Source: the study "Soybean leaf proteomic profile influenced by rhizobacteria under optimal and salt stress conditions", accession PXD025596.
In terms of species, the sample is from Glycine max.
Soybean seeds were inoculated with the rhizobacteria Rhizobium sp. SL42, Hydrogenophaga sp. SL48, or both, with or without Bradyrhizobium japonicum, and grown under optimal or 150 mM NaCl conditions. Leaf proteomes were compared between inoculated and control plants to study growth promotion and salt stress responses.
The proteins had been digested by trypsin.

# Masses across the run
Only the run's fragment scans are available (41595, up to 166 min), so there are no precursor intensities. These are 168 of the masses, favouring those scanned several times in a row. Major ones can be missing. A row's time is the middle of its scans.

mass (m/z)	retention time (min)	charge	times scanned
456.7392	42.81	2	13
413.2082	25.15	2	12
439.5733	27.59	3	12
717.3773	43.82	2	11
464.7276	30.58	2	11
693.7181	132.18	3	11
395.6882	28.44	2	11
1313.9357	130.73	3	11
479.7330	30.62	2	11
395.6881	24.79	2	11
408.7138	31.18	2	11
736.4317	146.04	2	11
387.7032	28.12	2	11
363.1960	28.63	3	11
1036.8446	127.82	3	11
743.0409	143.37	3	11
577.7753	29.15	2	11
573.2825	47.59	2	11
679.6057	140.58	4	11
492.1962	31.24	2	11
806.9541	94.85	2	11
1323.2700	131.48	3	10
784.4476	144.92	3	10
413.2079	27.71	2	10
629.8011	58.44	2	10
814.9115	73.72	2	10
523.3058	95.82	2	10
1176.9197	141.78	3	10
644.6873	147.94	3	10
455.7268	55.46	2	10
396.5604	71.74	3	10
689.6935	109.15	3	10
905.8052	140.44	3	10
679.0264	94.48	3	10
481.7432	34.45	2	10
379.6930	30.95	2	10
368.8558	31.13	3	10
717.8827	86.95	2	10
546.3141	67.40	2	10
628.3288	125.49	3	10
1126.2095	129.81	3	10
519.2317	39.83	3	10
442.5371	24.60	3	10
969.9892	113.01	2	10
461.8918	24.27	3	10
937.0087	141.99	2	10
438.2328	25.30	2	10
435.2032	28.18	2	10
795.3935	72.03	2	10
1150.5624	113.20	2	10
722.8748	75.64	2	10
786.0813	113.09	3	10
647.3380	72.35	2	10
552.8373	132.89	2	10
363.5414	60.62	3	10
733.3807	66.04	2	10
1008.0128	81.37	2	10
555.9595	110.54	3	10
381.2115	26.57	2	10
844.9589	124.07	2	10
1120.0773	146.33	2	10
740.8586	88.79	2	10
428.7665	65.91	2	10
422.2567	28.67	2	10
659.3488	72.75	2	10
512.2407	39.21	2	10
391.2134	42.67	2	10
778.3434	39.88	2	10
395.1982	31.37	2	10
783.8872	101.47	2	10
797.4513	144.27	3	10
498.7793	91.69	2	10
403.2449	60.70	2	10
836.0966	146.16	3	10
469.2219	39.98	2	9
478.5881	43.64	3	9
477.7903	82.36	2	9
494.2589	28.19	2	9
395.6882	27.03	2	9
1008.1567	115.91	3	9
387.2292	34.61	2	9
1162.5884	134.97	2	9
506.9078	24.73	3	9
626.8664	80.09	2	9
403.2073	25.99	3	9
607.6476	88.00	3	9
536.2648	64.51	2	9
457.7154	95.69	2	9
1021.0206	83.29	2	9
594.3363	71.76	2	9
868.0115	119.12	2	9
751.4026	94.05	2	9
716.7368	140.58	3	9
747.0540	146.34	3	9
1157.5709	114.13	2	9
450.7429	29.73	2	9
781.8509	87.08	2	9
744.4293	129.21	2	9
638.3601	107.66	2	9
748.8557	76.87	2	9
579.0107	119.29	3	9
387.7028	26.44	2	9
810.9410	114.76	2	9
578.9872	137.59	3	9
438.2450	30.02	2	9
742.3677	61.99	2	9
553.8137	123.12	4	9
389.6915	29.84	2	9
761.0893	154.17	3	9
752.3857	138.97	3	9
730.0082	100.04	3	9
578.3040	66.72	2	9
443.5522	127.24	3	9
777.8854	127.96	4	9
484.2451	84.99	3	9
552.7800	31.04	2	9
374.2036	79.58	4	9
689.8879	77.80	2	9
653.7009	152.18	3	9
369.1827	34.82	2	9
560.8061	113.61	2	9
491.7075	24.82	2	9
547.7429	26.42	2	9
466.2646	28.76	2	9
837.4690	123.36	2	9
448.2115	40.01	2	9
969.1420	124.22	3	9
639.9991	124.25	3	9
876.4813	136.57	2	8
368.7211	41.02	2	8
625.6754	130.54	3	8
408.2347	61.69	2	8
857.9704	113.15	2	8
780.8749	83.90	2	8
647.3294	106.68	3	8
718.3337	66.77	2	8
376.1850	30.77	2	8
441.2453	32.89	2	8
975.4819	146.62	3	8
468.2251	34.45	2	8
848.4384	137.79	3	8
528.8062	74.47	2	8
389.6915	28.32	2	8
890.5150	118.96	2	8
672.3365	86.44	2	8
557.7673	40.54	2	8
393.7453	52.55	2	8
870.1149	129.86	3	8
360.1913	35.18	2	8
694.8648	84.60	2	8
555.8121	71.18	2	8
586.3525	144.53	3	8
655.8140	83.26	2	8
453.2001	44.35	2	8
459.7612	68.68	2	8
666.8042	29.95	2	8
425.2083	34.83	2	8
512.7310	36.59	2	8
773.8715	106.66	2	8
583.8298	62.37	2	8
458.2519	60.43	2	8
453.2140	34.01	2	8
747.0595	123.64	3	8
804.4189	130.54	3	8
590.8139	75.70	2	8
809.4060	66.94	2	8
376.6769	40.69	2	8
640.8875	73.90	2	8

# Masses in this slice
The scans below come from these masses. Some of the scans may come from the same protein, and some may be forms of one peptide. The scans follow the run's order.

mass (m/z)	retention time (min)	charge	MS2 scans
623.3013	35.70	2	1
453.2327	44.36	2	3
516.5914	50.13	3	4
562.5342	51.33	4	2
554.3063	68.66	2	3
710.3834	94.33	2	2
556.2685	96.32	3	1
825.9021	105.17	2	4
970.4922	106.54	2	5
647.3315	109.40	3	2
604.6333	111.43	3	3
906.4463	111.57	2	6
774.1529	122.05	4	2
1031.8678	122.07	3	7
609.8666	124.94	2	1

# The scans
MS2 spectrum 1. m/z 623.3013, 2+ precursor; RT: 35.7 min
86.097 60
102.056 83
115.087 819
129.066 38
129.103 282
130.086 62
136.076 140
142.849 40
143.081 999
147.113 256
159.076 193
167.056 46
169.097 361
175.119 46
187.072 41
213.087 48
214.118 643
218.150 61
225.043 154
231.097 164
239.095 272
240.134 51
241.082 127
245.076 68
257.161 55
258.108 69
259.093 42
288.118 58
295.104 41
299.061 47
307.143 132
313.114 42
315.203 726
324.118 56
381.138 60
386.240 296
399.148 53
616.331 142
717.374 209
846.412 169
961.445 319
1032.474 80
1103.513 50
Peaks accounted for: 147.113 -> y1 +K, 218.150 -> y2 +A, 315.203 -> y3 +P, 386.240 -> y4 +A, 616.331 -> y6 +TE, 717.374 -> y7 +T, 846.412 -> y8 +E, 961.445 -> y9 +D, 1032.474 -> y10 +A, 1103.513 -> y11 +A, 143.081 -> b2 +AA, 214.118 -> b3 +A, 129.103 -> y1-H2O, 130.086 -> y1-NH3, 115.087 -> a2, 159.076 -> internal AD-CO, 169.097 -> internal AP, 187.072 -> internal AD, 213.087 -> internal ET-H2O, 231.097 -> internal ET, 240.134 -> internal APA, 245.076 -> internal DE, 258.108 -> internal AAD, 102.056 -> imm. E
Candidate peptides:
  AAAADETTEAPAK | 0.99

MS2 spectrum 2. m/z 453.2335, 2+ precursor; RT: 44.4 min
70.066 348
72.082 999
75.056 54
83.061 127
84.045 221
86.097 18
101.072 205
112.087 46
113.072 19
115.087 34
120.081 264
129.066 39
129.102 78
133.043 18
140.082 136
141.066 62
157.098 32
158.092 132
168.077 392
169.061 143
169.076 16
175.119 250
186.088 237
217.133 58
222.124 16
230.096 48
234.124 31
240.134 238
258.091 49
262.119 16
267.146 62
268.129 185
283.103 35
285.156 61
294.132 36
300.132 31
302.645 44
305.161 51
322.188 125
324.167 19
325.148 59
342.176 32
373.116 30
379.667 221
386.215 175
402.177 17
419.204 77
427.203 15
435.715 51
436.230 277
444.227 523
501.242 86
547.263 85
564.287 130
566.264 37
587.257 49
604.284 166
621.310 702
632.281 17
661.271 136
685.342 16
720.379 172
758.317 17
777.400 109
Peaks accounted for: 175.119 -> y1 +R, 322.188 -> y2 +F, 436.230 -> y3 +N, 564.287 -> y4 +Q, 621.310 -> y5 +G, 720.379 -> y6 +V, 777.400 -> y7 +G, 186.088 -> b2 +QG, 285.156 -> b3 +V, 342.176 -> b4 +G, 305.161 -> y2-NH3, 419.204 -> y3-NH3, 547.263 -> y4-NH3, 604.284 -> y5-NH3, 302.645 -> y5-NH3++, 168.077 -> b2-H2O, 169.061 -> b2-NH3, 267.146 -> b3-H2O, 268.129 -> b3-NH3, 324.167 -> b4-H2O, 325.148 -> b4-NH3, 566.264 -> b6-H2O, 101.072 -> a1, 158.092 -> a2, 444.227 -> prec-H2O++, 129.102 -> internal GV-CO, 157.098 -> internal GV, 234.124 -> internal NF-CO, 262.119 -> internal NF, 300.132 -> internal GQN, 72.082 -> imm. V, 84.045 -> imm. Q-NH3, 112.087 -> imm. R-NH3, 120.081 -> imm. F
Candidate peptides:
  QGVGQNFR | 0.99

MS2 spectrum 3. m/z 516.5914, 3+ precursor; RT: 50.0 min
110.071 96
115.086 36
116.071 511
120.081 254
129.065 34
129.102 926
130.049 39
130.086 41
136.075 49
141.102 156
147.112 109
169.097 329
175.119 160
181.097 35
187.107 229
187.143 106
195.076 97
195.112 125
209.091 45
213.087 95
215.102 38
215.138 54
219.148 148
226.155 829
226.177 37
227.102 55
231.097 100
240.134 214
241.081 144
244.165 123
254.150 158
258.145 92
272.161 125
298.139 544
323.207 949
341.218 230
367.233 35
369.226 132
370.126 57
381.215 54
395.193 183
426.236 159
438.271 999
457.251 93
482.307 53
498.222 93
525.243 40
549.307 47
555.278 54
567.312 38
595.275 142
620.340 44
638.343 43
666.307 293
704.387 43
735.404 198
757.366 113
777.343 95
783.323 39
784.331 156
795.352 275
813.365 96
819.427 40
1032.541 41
Peaks accounted for: 116.071 -> y1 +P, 244.165 -> y2 +K, 341.218 -> y3 +P, 438.271 -> y4 +P, 567.312 -> y5 +E, 638.343 -> y6 +A, 735.404 -> y7 +P, 1032.541 -> y10 +PAE, 813.365 -> b7, 226.155 -> y2-H2O, 323.207 -> y3-H2O, 549.307 -> y5-H2O, 620.340 -> y6-H2O, 241.081 -> b2-H2O, 370.126 -> b3-H2O, 498.222 -> b4-H2O, 595.275 -> b5-H2O, 298.139 -> b5-H2O++, 666.307 -> b6-H2O, 795.352 -> b7-H2O, 231.097 -> a2, 395.193 -> internal PAEP, 426.236 -> internal EKPA
Candidate peptides:
  EEEKPAEPAEPPKP | 0.99

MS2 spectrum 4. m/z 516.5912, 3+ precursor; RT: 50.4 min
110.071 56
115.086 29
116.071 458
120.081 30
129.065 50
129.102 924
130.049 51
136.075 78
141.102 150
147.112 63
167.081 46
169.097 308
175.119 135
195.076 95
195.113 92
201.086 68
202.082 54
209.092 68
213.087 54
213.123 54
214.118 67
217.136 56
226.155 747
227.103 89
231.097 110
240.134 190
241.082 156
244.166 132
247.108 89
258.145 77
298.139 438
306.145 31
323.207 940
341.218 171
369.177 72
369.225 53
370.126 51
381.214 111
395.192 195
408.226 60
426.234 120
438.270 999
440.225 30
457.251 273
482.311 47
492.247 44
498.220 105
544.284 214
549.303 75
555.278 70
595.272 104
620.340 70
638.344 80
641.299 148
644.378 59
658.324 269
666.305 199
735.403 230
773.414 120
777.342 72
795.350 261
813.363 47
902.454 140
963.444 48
Same precursor as scan 3 and at about the same time. The peaks in common include scan 3's b7, y1, y2, y3, y4 and y7.
Peaks accounted for: 116.071 -> y1 +P, 244.166 -> y2 +K, 341.218 -> y3 +P, 438.270 -> y4 +P, 735.403 -> y7 +PAE, 813.363 -> b7, 226.155 -> y2-H2O, 323.207 -> y3-H2O, 549.303 -> y5-H2O, 620.340 -> y6-H2O, 241.082 -> b2-H2O, 370.126 -> b3-H2O, 498.220 -> b4-H2O, 595.272 -> b5-H2O, 298.139 -> b5-H2O++, 666.305 -> b6-H2O, 795.350 -> b7-H2O, 963.444 -> b9-H2O, 231.097 -> a2, 369.177 -> internal AEPA, 395.192 -> internal PAEP, 426.234 -> internal EKPA, 492.247 -> internal PAEPP
Candidate peptides:
  EEEKPAEPAEPPKP | 0.90

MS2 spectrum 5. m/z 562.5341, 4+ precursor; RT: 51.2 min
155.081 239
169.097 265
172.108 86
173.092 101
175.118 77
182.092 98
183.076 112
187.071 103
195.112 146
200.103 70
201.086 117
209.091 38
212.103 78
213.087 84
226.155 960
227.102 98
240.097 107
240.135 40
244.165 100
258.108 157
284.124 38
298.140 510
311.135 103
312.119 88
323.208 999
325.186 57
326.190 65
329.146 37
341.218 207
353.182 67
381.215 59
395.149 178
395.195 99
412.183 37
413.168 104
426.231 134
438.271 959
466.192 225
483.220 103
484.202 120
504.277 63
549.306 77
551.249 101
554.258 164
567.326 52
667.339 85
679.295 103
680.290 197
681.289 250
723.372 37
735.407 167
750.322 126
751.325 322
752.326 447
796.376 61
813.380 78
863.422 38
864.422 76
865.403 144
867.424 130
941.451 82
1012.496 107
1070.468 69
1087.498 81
Relative to scan 3, this peptide measures about 699.35 Da heavier. Recurring here: scan 3's y2, y3, y4 and y7.
Peaks accounted for: 244.165 -> y2 +KP, 341.218 -> y3 +P, 438.271 -> y4 +P, 735.407 -> y7 +PAE, 200.103 -> b2 +QA, 329.146 -> b3 +E, 1087.498 -> b10, 226.155 -> y2-H2O, 323.208 -> y3-H2O, 549.306 -> y5-H2O, 182.092 -> b2-H2O, 183.076 -> b2-NH3, 311.135 -> b3-H2O, 312.119 -> b3-NH3, 412.183 -> b4-H2O, 413.168 -> b4-NH3, 483.220 -> b5-H2O, 484.202 -> b5-NH3, 554.258 -> b6-H2O, 1070.468 -> b10-NH3, 796.376 -> b15-H2O++, 172.108 -> a2, 298.140 -> internal PAE, 395.195 -> internal PAEP, 426.231 -> internal EKPA
Candidate peptides:
  QAETAAKEEEKPAEPAEPPKP | 0.90

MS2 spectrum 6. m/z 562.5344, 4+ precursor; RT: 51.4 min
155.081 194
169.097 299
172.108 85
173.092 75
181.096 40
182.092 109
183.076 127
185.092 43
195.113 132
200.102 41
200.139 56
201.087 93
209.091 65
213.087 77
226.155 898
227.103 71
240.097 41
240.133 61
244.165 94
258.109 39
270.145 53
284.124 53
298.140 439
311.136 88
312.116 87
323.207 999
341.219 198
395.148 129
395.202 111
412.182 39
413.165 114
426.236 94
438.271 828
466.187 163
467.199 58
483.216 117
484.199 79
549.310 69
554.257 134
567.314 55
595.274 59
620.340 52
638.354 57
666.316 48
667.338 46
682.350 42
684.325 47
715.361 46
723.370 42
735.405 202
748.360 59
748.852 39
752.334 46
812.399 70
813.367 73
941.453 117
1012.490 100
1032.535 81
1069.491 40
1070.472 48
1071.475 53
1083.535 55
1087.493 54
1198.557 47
Same precursor as scan 5 and at about the same time. Shared peaks include scan 5's b2, b10, y2, y3, y4 and y7.
Peaks accounted for: 244.165 -> y2 +KP, 341.219 -> y3 +P, 438.271 -> y4 +P, 567.314 -> y5 +E, 638.354 -> y6 +A, 735.405 -> y7 +P, 1032.535 -> y10 +PAE, 200.102 -> b2 +QA, 1087.493 -> b10, 226.155 -> y2-H2O, 323.207 -> y3-H2O, 549.310 -> y5-H2O, 620.340 -> y6-H2O, 182.092 -> b2-H2O, 183.076 -> b2-NH3, 311.136 -> b3-H2O, 312.116 -> b3-NH3, 412.182 -> b4-H2O, 413.165 -> b4-NH3, 483.216 -> b5-H2O, 484.199 -> b5-NH3, 554.257 -> b6-H2O, 682.350 -> b7-H2O, 1069.491 -> b10-H2O, 1070.472 -> b10-NH3, 1198.557 -> b11-NH3, 172.108 -> a2, 298.140 -> internal PAE, 426.236 -> internal EKPA, 595.274 -> internal PAEPAE, 1071.475 -> b10-NH3 isotope
Candidate peptides:
  QAETAAKEEEKPAEPAEPPKP | 0.90

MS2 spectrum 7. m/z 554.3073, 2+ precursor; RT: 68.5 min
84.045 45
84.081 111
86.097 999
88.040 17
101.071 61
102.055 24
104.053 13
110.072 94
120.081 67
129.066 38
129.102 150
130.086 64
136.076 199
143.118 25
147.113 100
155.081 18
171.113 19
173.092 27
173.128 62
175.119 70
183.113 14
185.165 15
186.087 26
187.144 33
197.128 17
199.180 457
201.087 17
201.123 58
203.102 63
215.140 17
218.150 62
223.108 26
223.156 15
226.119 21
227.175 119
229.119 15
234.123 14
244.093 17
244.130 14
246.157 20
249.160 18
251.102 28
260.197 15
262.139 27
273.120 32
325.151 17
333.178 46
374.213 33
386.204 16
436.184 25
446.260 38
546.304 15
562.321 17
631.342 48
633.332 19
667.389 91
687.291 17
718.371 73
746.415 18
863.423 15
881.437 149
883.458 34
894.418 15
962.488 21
Peaks accounted for: 147.113 -> y1 +K, 218.150 -> y2 +A, 333.178 -> y3 +D, 446.260 -> y4 +L, 631.342 -> y6 +GQ, 718.371 -> y7 +S, 881.437 -> y8 +Y, 227.175 -> b2 +LI, 129.102 -> y1-H2O, 130.086 -> y1-NH3, 201.123 -> y2-NH3, 863.423 -> y8-H2O, 199.180 -> a2, 186.087 -> internal GQ, 223.108 -> internal YS-CO, 229.119 -> internal LD, 251.102 -> internal YS, 273.120 -> internal SGQ, 386.204 -> internal SGQL, 436.184 -> internal YSGQ, 84.045 -> imm. Q-NH3, 84.081 -> imm. K-NH3, 86.097 -> imm. L/I, 88.040 -> imm. D, 101.071 -> imm. Q, 136.076 -> imm. Y
Candidate peptides:
  LIYSGQLDAK | 0.99

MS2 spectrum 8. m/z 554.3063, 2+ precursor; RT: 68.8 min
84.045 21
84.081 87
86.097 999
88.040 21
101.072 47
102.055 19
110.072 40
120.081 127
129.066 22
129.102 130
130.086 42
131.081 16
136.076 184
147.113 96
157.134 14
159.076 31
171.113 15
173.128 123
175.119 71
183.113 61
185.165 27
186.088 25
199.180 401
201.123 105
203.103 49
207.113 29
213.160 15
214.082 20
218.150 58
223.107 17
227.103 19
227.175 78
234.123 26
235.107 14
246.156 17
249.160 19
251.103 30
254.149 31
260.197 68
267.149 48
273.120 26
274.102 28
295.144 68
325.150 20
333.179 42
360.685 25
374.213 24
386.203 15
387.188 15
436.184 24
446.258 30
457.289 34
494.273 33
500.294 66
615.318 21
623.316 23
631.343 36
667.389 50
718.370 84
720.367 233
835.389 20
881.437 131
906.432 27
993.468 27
The same precursor as scan 7 and at about the same time. Shared peaks include that scan's b2, y1, y2, y3, y4, y6, y7 and y8.
Peaks accounted for: 147.113 -> y1 +K, 218.150 -> y2 +A, 333.179 -> y3 +D, 446.258 -> y4 +L, 631.343 -> y6 +GQ, 718.370 -> y7 +S, 881.437 -> y8 +Y, 227.175 -> b2 +LI, 129.102 -> y1-H2O, 130.086 -> y1-NH3, 201.123 -> y2-NH3, 199.180 -> a2, 186.088 -> internal GQ, 223.107 -> internal YS-CO, 251.103 -> internal YS, 273.120 -> internal SGQ, 386.203 -> internal SGQL, 436.184 -> internal YSGQ, 84.045 -> imm. Q-NH3, 84.081 -> imm. K-NH3, 86.097 -> imm. L/I, 88.040 -> imm. D, 101.072 -> imm. Q, 136.076 -> imm. Y
Candidate peptides:
  LIYSGQLDAK | 0.99

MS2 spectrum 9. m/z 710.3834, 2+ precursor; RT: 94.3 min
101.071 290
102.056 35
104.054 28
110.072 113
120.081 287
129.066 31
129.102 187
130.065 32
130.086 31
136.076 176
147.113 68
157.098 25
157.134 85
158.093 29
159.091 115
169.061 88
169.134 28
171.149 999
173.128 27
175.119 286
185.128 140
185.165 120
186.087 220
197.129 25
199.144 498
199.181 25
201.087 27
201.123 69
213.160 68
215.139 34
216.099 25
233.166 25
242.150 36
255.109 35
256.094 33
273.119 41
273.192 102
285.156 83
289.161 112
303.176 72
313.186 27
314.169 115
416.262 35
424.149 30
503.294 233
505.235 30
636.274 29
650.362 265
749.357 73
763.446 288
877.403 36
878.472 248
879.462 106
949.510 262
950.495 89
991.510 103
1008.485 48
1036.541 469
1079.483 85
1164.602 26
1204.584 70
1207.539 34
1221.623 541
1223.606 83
Peaks accounted for: 175.119 -> y1 +R, 303.176 -> y2 +Q, 416.262 -> y3 +L, 503.294 -> y4 +S, 650.362 -> y5 +F, 763.446 -> y6 +L, 878.472 -> y7 +D, 949.510 -> y8 +A, 1036.541 -> y9 +S, 1164.602 -> y10 +Q, 1221.623 -> y11 +G, 199.144 -> b2 +VV, 158.093 -> y1-NH3, 171.149 -> a2, 129.102 -> internal VG-CO, 157.098 -> internal VG, 173.128 -> internal SL-CO, 186.087 -> internal GQ, 201.123 -> internal SL, 216.099 -> internal QS, 242.150 -> internal LQ, 255.109 -> internal GQS-H2O, 273.119 -> internal GQS, 285.156 -> internal VGQ, 101.071 -> imm. Q, 120.081 -> imm. F
Candidate peptides:
  VVGQSADLFSLQR | 0.99

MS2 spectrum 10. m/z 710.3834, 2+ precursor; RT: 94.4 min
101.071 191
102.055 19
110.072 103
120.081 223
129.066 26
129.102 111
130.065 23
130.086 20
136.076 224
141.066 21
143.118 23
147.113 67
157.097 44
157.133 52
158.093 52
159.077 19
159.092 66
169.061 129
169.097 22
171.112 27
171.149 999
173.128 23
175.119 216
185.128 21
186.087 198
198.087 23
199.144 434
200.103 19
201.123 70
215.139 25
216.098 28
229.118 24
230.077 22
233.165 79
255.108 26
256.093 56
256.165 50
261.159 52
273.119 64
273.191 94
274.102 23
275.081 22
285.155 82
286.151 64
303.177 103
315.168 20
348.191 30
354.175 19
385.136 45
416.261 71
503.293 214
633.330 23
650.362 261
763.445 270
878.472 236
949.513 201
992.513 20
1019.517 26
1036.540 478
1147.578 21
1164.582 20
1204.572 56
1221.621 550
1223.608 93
Same precursor as scan 9 and at about the same time. Recurring here: that scan's y3, y4, y5, y6, y7, y8, y9 and y11.
Peaks accounted for: 175.119 -> y1 +R, 303.177 -> y2 +Q, 416.261 -> y3 +L, 503.293 -> y4 +S, 650.362 -> y5 +F, 763.445 -> y6 +L, 878.472 -> y7 +D, 949.513 -> y8 +A, 1036.540 -> y9 +S, 1221.621 -> y11 +GQ, 199.144 -> b2 +VV, 256.165 -> b3 +G, 158.093 -> y1-NH3, 286.151 -> y2-NH3, 633.330 -> y5-NH3, 1019.517 -> y9-NH3, 1147.578 -> y10-NH3, 171.149 -> a2, 129.102 -> internal VG-CO, 141.066 -> internal SA-H2O, 157.097 -> internal VG, 159.077 -> internal SA, 173.128 -> internal SL-CO, 186.087 -> internal GQ, 198.087 -> internal QS-H2O, 201.123 -> internal SL, 216.098 -> internal QS, 229.118 -> internal DL, 233.165 -> internal LF-CO, 255.108 -> internal GQS-H2O, 256.093 -> internal SAD-H2O, 261.159 -> internal LF, 273.119 -> internal GQS, 274.102 -> internal SAD, 285.155 -> internal VGQ, 348.191 -> internal LFS, 101.071 -> imm. Q, 120.081 -> imm. F
Candidate peptides:
  VVGQSADLFSLQR | 0.99

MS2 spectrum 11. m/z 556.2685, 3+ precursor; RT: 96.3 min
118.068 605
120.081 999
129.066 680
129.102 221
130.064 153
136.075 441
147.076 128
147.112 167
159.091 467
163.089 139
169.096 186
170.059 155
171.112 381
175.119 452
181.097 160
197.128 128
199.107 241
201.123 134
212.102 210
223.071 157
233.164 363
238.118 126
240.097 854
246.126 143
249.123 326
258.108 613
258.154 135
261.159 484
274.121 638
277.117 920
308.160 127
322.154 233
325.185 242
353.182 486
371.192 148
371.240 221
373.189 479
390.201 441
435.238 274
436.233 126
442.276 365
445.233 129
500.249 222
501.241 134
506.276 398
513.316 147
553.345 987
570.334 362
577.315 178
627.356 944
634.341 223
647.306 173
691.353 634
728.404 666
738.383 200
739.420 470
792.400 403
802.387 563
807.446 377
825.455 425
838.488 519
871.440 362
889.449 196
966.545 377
Peaks accounted for: 175.119 -> y1 +R, 322.154 -> y2 +M[Oxidation], 435.238 -> y3 +I, 506.276 -> y4 +A, 577.315 -> y5 +A, 634.341 -> y6 +G, 691.353 -> y7 +G, 792.400 -> y8 +T, 889.449 -> y9 +P, 445.233 -> y9++, 258.108 -> b2 +EQ, 371.192 -> b3 +I, 647.306 -> b5 +FE, 258.154 -> y2-CH4SO, 371.240 -> y3-CH4SO, 442.276 -> y4-CH4SO, 513.316 -> y5-CH4SO, 570.334 -> y6-CH4SO, 627.356 -> y7-CH4SO, 728.404 -> y8-CH4SO, 825.455 -> y9-CH4SO, 871.440 -> y9-H2O, 436.233 -> y9-H2O++, 240.097 -> b2-H2O, 353.182 -> b3-H2O, 500.249 -> b4-H2O, 501.241 -> b4-NH3, 390.201 -> internal IFE, 120.081 -> imm. F
Candidate peptides:
  EQIFEMPTGGAAIM[Oxidation]R | 0.99

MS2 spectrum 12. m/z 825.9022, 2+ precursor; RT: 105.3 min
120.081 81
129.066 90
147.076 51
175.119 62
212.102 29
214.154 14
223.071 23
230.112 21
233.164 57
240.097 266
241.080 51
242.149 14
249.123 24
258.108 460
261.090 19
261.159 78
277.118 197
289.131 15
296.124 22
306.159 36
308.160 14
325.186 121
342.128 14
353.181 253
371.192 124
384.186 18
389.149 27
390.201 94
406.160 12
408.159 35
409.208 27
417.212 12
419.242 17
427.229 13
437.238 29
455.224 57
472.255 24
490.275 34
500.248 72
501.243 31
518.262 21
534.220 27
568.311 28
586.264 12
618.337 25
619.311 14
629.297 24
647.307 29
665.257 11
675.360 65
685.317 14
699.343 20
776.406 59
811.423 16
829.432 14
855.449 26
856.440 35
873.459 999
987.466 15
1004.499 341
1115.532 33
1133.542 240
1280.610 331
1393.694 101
Against scan 11, this peptide measures about 15.99 Da lighter. Recurring here: that scan's b2, b3, b5 and y1. Shifted by that mass: that scan's y2 to 306.159, y3 to 419.242, y4 to 490.275, y6 to 618.337, y7 to 675.360.
Peaks accounted for: 175.119 -> y1 +R, 306.159 -> y2 +M, 419.242 -> y3 +I, 490.275 -> y4 +A, 618.337 -> y6 +GA, 675.360 -> y7 +G, 776.406 -> y8 +T, 873.459 -> y9 +P, 1004.499 -> y10 +M, 1133.542 -> y11 +E, 1280.610 -> y12 +F, 1393.694 -> y13 +I, 258.108 -> b2 +EQ, 371.192 -> b3 +I, 518.262 -> b4 +F, 647.307 -> b5 +E, 289.131 -> y2-NH3, 855.449 -> y9-H2O, 856.440 -> y9-NH3, 987.466 -> y10-NH3, 1115.532 -> y11-H2O, 240.097 -> b2-H2O, 241.080 -> b2-NH3, 353.181 -> b3-H2O, 500.248 -> b4-H2O, 629.297 -> b5-H2O, 230.112 -> a2, 619.311 -> a5, 129.066 -> internal GA, 214.154 -> internal QI-CO, 233.164 -> internal IF-CO, 242.149 -> internal QI, 249.123 -> internal FE-CO, 261.090 -> internal EM, 261.159 -> internal IF, 277.118 -> internal FE, 384.186 -> internal PTGGA, 390.201 -> internal IFE, 408.159 -> internal FEM, 455.224 -> internal PTGGAA, 120.081 -> imm. F
Candidate peptides:
  EQIFEMPTGGAAIMR | 0.99

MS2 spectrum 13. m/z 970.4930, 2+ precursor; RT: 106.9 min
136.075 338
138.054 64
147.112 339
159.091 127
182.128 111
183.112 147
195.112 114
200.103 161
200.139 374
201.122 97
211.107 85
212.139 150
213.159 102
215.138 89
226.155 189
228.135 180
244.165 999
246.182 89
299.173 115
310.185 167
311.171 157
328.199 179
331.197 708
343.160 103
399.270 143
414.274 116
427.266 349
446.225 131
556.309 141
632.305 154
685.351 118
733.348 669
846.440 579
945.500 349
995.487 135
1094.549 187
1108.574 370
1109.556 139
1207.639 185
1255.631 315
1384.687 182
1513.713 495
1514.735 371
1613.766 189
Peaks accounted for: 147.112 -> y1 +K, 244.165 -> y2 +P, 331.197 -> y3 +S, 446.225 -> y4 +D, 632.305 -> y5 +W, 733.348 -> y6 +T, 846.440 -> y7 +I, 945.500 -> y8 +V, 1108.574 -> y9 +Y, 1255.631 -> y10 +F, 1384.687 -> y11 +E, 1513.713 -> y12 +E, 200.139 -> b2 +KA, 328.199 -> b3 +Q, 427.266 -> b4 +V, 556.309 -> b5 +E, 685.351 -> b6 +E, 995.487 -> b8 +FY, 1094.549 -> b9 +V, 1207.639 -> b10 +I, 226.155 -> y2-H2O, 182.128 -> b2-H2O, 183.112 -> b2-NH3, 310.185 -> b3-H2O, 311.171 -> b3-NH3, 399.270 -> a4, 200.103 -> internal AQ, 213.159 -> internal VI, 215.138 -> internal IT, 228.135 -> internal QV, 299.173 -> internal AQV, 136.075 -> imm. Y, 159.091 -> imm. W
Candidate peptides:
  KAQVEEFYVITWDSPK | 0.98

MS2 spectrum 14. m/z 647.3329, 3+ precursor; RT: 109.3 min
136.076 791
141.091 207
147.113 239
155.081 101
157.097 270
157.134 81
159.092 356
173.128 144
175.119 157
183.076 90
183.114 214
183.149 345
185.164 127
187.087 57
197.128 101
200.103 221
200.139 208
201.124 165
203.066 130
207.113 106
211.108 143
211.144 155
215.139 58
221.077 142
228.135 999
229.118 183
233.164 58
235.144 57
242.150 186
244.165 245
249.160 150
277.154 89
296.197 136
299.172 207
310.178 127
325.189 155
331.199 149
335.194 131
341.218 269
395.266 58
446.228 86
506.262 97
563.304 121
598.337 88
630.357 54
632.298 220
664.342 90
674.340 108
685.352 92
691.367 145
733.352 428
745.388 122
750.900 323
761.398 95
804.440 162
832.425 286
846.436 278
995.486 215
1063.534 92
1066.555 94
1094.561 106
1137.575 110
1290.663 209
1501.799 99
The same neutral mass as scan 13, at another charge, but 2 min later. Shared peaks include scan 13's b9, y1, y2, y3, y4, y5, y6 and y7.
Peaks accounted for: 147.113 -> y1 +K, 244.165 -> y2 +P, 331.199 -> y3 +S, 446.228 -> y4 +D, 632.298 -> y5 +W, 733.352 -> y6 +T, 846.436 -> y7 +I, 200.139 -> b2 +KA, 685.352 -> b6, 832.425 -> b7 +F, 995.486 -> b8 +Y, 1094.561 -> b9 +V, 157.097 -> y3-H2O++, 183.114 -> b2-NH3, 1290.663 -> b11-H2O, 1066.555 -> a9, 299.172 -> internal AQV, 136.076 -> imm. Y, 159.092 -> imm. W
Candidate peptides:
  KAQVEEFYVITWDSPK | 0.99

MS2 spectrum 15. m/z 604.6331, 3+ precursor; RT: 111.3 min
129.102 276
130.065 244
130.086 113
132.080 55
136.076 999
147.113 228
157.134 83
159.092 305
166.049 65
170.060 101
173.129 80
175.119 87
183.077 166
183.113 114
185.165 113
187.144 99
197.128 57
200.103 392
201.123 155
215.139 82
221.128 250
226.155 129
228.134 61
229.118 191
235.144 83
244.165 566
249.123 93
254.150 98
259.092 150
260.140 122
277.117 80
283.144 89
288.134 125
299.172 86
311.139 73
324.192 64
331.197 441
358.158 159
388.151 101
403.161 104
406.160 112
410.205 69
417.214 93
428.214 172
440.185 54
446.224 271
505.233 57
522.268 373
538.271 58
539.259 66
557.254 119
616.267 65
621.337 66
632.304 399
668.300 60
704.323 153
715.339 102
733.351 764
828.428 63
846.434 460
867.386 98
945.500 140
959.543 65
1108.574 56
Relative to scan 13, the neutral mass is about 128.09 Da lighter. The peaks in common include that scan's y2, y3, y4, y5, y6, y7, y8 and y9. Shifted by that mass: that scan's b3 to 200.103 (b2 here), b4 to 299.172 (b3 here), b5 to 428.214 (b4 here), b6 to 557.254 (b5 here), b8 to 867.386 (b7 here).
Peaks accounted for: 147.113 -> y1 +K, 244.165 -> y2 +P, 331.197 -> y3 +S, 446.224 -> y4 +D, 632.304 -> y5 +W, 733.351 -> y6 +T, 846.434 -> y7 +I, 945.500 -> y8 +V, 1108.574 -> y9 +Y, 538.271 -> y13+++, 200.103 -> b2 +AQ, 299.172 -> b3 +V, 428.214 -> b4 +E, 557.254 -> b5 +E, 704.323 -> b6 +F, 867.386 -> b7 +Y, 129.102 -> y1-H2O, 130.086 -> y1-NH3, 226.155 -> y2-H2O, 715.339 -> y6-H2O, 828.428 -> y7-H2O, 183.077 -> b2-NH3, 410.205 -> b4-H2O, 187.144 -> internal IT-CO, 197.128 -> internal IT-H2O, 201.123 -> internal VE-CO, 215.139 -> internal IT, 228.134 -> internal QV, 229.118 -> internal VE, 249.123 -> internal EF-CO, 259.092 -> internal EE, 260.140 -> internal TW-CO, 277.117 -> internal EF, 283.144 -> internal FY-CO, 288.134 -> internal TW, 311.139 -> internal FY, 358.158 -> internal VEE, 388.151 -> internal EEF-H2O, 403.161 -> internal TWD, 406.160 -> internal EEF, 440.185 -> internal EFY, 136.076 -> imm. Y, 159.092 -> imm. W
Candidate peptides:
  AQVEEFYVITWDSPK | 0.99

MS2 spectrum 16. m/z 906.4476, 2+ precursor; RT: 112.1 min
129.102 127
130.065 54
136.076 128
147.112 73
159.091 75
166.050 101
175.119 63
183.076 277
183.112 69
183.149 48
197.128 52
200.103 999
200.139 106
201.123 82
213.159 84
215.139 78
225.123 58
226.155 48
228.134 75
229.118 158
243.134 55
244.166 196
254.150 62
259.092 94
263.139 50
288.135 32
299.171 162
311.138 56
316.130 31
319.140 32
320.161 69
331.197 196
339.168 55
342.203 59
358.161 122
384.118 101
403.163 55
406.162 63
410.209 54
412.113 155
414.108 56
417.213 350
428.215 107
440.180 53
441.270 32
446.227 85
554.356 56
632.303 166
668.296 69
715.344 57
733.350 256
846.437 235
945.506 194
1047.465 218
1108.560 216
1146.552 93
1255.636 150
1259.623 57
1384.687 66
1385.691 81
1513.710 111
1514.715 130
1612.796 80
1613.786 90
Same neutral mass as scan 15, in a different charge state. Recurring here: that scan's y2, y3, y4, y5, y6, y7, y8 and y9.
Peaks accounted for: 147.112 -> y1 +K, 244.166 -> y2 +P, 331.197 -> y3 +S, 446.227 -> y4 +D, 632.303 -> y5 +W, 733.350 -> y6 +T, 846.437 -> y7 +I, 945.506 -> y8 +V, 1108.560 -> y9 +Y, 1255.636 -> y10 +F, 1384.687 -> y11 +E, 1513.710 -> y12 +E, 1612.796 -> y13 +V, 200.103 -> b2 +AQ, 299.171 -> b3 +V, 428.215 -> b4 +E, 129.102 -> y1-H2O, 226.155 -> y2-H2O, 715.344 -> y6-H2O, 183.076 -> b2-NH3, 410.209 -> b4-H2O, 197.128 -> internal IT-H2O, 200.139 -> internal QV-CO, 201.123 -> internal VE-CO, 213.159 -> internal VI, 215.139 -> internal IT, 228.134 -> internal QV, 229.118 -> internal VE, 259.092 -> internal EE, 263.139 -> internal YV, 288.135 -> internal TW, 311.138 -> internal FY, 358.161 -> internal VEE, 403.163 -> internal TWD, 406.162 -> internal EEF, 440.180 -> internal EFY, 136.076 -> imm. Y, 159.091 -> imm. W, 1385.691 -> y11 isotope, 1514.715 -> y12 isotope, 1613.786 -> y13 isotope
Candidate peptides:
  AQVEEFYVITWDSPK | 0.99

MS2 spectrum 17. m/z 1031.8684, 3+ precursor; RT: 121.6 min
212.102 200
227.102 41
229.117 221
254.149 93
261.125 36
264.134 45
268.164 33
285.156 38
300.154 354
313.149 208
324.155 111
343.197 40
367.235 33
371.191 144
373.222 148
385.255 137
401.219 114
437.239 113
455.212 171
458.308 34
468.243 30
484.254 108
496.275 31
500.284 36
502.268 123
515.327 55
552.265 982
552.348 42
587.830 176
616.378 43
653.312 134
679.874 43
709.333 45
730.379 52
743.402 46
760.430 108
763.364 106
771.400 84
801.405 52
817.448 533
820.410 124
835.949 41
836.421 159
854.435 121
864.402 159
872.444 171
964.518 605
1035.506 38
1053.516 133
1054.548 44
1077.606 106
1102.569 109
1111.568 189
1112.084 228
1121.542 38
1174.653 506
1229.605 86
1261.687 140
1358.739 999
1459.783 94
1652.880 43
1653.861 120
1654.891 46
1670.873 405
Peaks accounted for: 458.308 -> y4, 515.327 -> y5 +G, 616.378 -> y6 +T, 760.430 -> y8 +GS, 817.448 -> y9 +G, 964.518 -> y10 +F, 1077.606 -> y11 +I, 1174.653 -> y12 +P, 587.830 -> y12++, 1261.687 -> y13 +S, 1358.739 -> y14 +P, 679.874 -> y14++, 1459.783 -> y15 +T, 1670.873 -> y17 +PN, 835.949 -> y17++, 1111.568 -> y22++, 229.117 -> b2 +VE, 300.154 -> b3 +A, 371.191 -> b4 +A, 468.243 -> b5 +P, 771.400 -> b8 +VGF, 872.444 -> b9 +T, 343.197 -> y7-H2O++, 743.402 -> y8-NH3, 1652.880 -> y17-H2O, 1653.861 -> y17-NH3, 1102.569 -> y22-H2O++, 854.435 -> b9-H2O, 212.102 -> internal PN, 227.102 -> internal PE, 254.149 -> internal PVG, 268.164 -> internal APV, 313.149 -> internal PNT, 324.155 -> internal PPE, 401.219 -> internal PVGF, 437.239 -> internal PPEL, 455.212 -> internal PELD, 552.265 -> internal PPELD
Candidate peptides:
  VEAAPVGFTPPELDPNTPSPIFGGSTGGLLR | 0.99

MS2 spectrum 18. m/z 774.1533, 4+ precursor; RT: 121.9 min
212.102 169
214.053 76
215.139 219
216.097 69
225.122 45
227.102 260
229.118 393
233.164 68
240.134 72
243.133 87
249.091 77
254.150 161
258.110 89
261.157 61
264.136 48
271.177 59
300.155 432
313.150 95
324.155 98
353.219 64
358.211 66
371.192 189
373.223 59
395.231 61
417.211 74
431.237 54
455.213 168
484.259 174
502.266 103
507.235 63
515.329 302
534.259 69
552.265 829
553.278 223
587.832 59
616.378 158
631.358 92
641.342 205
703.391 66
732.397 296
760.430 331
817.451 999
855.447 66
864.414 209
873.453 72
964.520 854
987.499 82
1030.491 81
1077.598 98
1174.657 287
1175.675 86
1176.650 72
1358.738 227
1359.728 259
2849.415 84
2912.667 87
Same neutral mass as scan 17, in a different charge state and at about the same time. Recurring here: that scan's y6, y8, y9, y10, y11, y12, y12++ and y14.
Peaks accounted for: 515.329 -> y5, 616.378 -> y6 +T, 760.430 -> y8 +GS, 817.451 -> y9 +G, 964.520 -> y10 +F, 1077.598 -> y11 +I, 1174.657 -> y12 +P, 587.832 -> y12++, 1358.738 -> y14 +PS, 229.118 -> b2 +VE, 300.155 -> b3 +A, 371.192 -> b4 +A, 271.177 -> y2-NH3, 212.102 -> internal PN, 215.139 -> internal EL-CO, 216.097 -> internal NT, 225.122 -> internal EL-H2O, 227.102 -> internal PE, 233.164 -> internal IF-CO, 240.134 -> internal AAP, 243.133 -> internal EL, 254.150 -> internal PVG, 261.157 -> internal IF, 313.150 -> internal PNT, 324.155 -> internal PPE, 358.211 -> internal PIF, 395.231 -> internal PSPI, 455.213 -> internal PELD, 502.266 -> internal PVGFT, 552.265 -> internal PPELD
Candidate peptides:
  VEAAPVGFTPPELDPNTPSPIFGGSTGGLLR | 0.90

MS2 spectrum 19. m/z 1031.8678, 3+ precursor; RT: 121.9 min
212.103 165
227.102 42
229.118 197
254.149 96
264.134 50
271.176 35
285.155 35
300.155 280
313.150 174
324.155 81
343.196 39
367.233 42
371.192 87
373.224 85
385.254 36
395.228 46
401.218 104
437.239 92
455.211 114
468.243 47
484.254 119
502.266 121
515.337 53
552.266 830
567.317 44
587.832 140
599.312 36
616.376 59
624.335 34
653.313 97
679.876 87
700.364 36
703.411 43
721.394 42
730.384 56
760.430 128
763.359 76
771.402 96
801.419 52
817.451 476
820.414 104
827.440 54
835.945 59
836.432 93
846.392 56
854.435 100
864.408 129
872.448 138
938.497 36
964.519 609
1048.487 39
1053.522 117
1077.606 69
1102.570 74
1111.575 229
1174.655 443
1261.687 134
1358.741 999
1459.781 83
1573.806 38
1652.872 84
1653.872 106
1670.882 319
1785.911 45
The same precursor as scan 17 and at about the same time. Shared peaks include that scan's y12++, y13, y14, y14++, y15, y17, y17++ and y22++.
Peaks accounted for: 616.376 -> y6, 703.411 -> y7 +S, 760.430 -> y8 +G, 817.451 -> y9 +G, 964.519 -> y10 +F, 1077.606 -> y11 +I, 1174.655 -> y12 +P, 587.832 -> y12++, 1261.687 -> y13 +S, 1358.741 -> y14 +P, 679.876 -> y14++, 1459.781 -> y15 +T, 1670.882 -> y17 +PN, 835.945 -> y17++, 1785.911 -> y18 +D, 1111.575 -> y22++, 229.118 -> b2 +VE, 300.155 -> b3 +A, 371.192 -> b4 +A, 468.243 -> b5 +P, 567.317 -> b6 +V, 624.335 -> b7 +G, 771.402 -> b8 +F, 872.448 -> b9 +T, 271.176 -> y2-NH3, 721.394 -> y15-H2O++, 1652.872 -> y17-H2O, 1102.570 -> y22-H2O++, 854.435 -> b9-H2O, 343.196 -> a4, 212.103 -> internal PN, 227.102 -> internal PE, 254.149 -> internal PVG, 313.150 -> internal PNT, 324.155 -> internal PPE, 395.228 -> internal PSPI, 401.218 -> internal PVGF, 437.239 -> internal PPEL, 455.211 -> internal PELD, 502.266 -> internal PVGFT, 552.266 -> internal PPELD, 1653.872 -> y17-H2O isotope
Candidate peptides:
  VEAAPVGFTPPELDPNTPSPIFGGSTGGLLR | 0.99

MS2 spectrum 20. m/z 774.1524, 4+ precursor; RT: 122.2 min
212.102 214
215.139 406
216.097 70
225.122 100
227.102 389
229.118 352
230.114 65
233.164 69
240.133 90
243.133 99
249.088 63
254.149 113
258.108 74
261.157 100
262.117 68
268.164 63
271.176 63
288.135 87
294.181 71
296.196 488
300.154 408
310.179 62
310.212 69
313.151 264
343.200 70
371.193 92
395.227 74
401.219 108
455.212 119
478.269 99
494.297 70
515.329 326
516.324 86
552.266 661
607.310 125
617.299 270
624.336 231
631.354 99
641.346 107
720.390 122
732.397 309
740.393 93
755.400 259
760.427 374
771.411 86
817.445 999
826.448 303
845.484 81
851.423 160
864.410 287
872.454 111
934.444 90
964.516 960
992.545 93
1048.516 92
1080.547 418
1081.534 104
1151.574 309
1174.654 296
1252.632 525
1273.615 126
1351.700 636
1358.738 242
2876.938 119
Same neutral mass as scan 19, in a different charge state and at about the same time. The peaks in common include that scan's b7, b8, b9, y8, y9, y10, y12 and y14.
Peaks accounted for: 515.329 -> y5, 760.427 -> y8 +GST, 817.445 -> y9 +G, 964.516 -> y10 +F, 1174.654 -> y12 +PI, 631.354 -> y13++ +S, 1358.738 -> y14 +P, 229.118 -> b2 +VE, 300.154 -> b3 +A, 371.193 -> b4 +A, 624.336 -> b7 +PVG, 771.411 -> b8 +F, 872.454 -> b9 +T, 271.176 -> y2-NH3, 343.200 -> y7-H2O++, 216.097 -> internal TGG, 240.133 -> internal AAP, 254.149 -> internal PVG, 262.117 -> internal FGG, 268.164 -> internal APV, 313.151 -> internal PNT, 395.227 -> internal PSPI, 401.219 -> internal PVGF, 455.212 -> internal PELD, 552.266 -> internal PPELD
Candidate peptides:
  VEAAPVGFTPPELDPNTPSPIFGGSTGGLLR | 0.90

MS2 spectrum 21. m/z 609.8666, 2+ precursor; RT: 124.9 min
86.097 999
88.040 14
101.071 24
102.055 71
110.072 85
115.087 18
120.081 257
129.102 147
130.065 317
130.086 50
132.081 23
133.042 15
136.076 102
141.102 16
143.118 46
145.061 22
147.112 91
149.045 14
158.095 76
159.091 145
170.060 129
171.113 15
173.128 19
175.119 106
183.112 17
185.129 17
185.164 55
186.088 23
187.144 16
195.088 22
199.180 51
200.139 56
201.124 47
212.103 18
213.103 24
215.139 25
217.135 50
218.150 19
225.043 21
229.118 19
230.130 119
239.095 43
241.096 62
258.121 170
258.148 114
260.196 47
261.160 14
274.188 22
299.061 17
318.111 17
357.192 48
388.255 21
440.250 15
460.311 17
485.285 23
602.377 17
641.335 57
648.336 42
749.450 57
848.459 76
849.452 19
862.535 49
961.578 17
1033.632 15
Peaks accounted for: 147.112 -> y1 +K, 260.196 -> y2 +L, 460.311 -> y4 +SL, 602.377 -> y6 +AA, 749.450 -> y7 +F, 862.535 -> y8 +L, 258.121 -> b2 +WA, 357.192 -> b3 +V, 129.102 -> y1-H2O, 130.086 -> y1-NH3, 230.130 -> a2, 143.118 -> internal AV-CO, 171.113 -> internal AV, 173.128 -> internal SL-CO, 183.112 -> internal SL-H2O, 201.124 -> internal SL, 261.160 -> internal LF, 86.097 -> imm. L/I, 120.081 -> imm. F, 159.091 -> imm. W
Candidate peptides:
  WAVLFAASLLK | 0.50
  WAVLFAASILK | 0.50
Mass alone cannot separate the I and L versions.

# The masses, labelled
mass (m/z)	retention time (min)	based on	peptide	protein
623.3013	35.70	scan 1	AAAADETTEAPAK	psaD
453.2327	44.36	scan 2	QGVGQNFR	psaD
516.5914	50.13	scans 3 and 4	EEEKPAEPAEPPKP	Developmentally-regulated plasma membrane polypeptide (C6SXW7)
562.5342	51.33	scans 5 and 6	QAETAAKEEEKPAEPAEPPKP	Developmentally-regulated plasma membrane polypeptide (C6SXW7)
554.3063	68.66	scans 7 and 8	LIYSGQLDAK	Uncharacterized protein (A0A0R0K7A8)
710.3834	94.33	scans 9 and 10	VVGQSADLFSLQR	Uncharacterized protein (A0A0R0K7A8)
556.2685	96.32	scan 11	EQIFEMPTGGAAIM[Oxidation]R	psaD
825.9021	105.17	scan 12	EQIFEMPTGGAAIMR	psaD
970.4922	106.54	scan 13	KAQVEEFYVITWDSPK	psaD
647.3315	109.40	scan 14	KAQVEEFYVITWDSPK	psaD
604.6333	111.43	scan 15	AQVEEFYVITWDSPK	psaD
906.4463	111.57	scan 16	AQVEEFYVITWDSPK	psaD
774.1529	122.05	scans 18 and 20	VEAAPVGFTPPELDPNTPSPIFGGSTGGLLR	psaD
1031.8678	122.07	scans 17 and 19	VEAAPVGFTPPELDPNTPSPIFGGSTGGLLR	psaD
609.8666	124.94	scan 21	WAVLFAASLLK (I or L uncertain)	Uncharacterized protein (A0A0R0K7A8)

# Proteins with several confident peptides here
- Scans 1, 2, 11, 12, 13, 14, 15, 16, 17, 18, 19 and 20: 6 peptides of Photosystem I reaction center subunit II, chloroplastic (psaD, A5Z2K3). These scans cover residues 49-123 and 182-189 of its 210 residues.
- Scans 3, 4, 5 and 6: 2 peptides of Developmentally-regulated plasma membrane polypeptide (LOC100499895, C6SXW7). These scans cover residues 187-207 of its 207 residues.
- Scans 7, 8, 9, 10 and 21: 3 peptides of Uncharacterized protein (LOC100807209, A0A0R0K7A8). These scans cover residues 224-233, 256-268 and 288-298 of its 328 residues.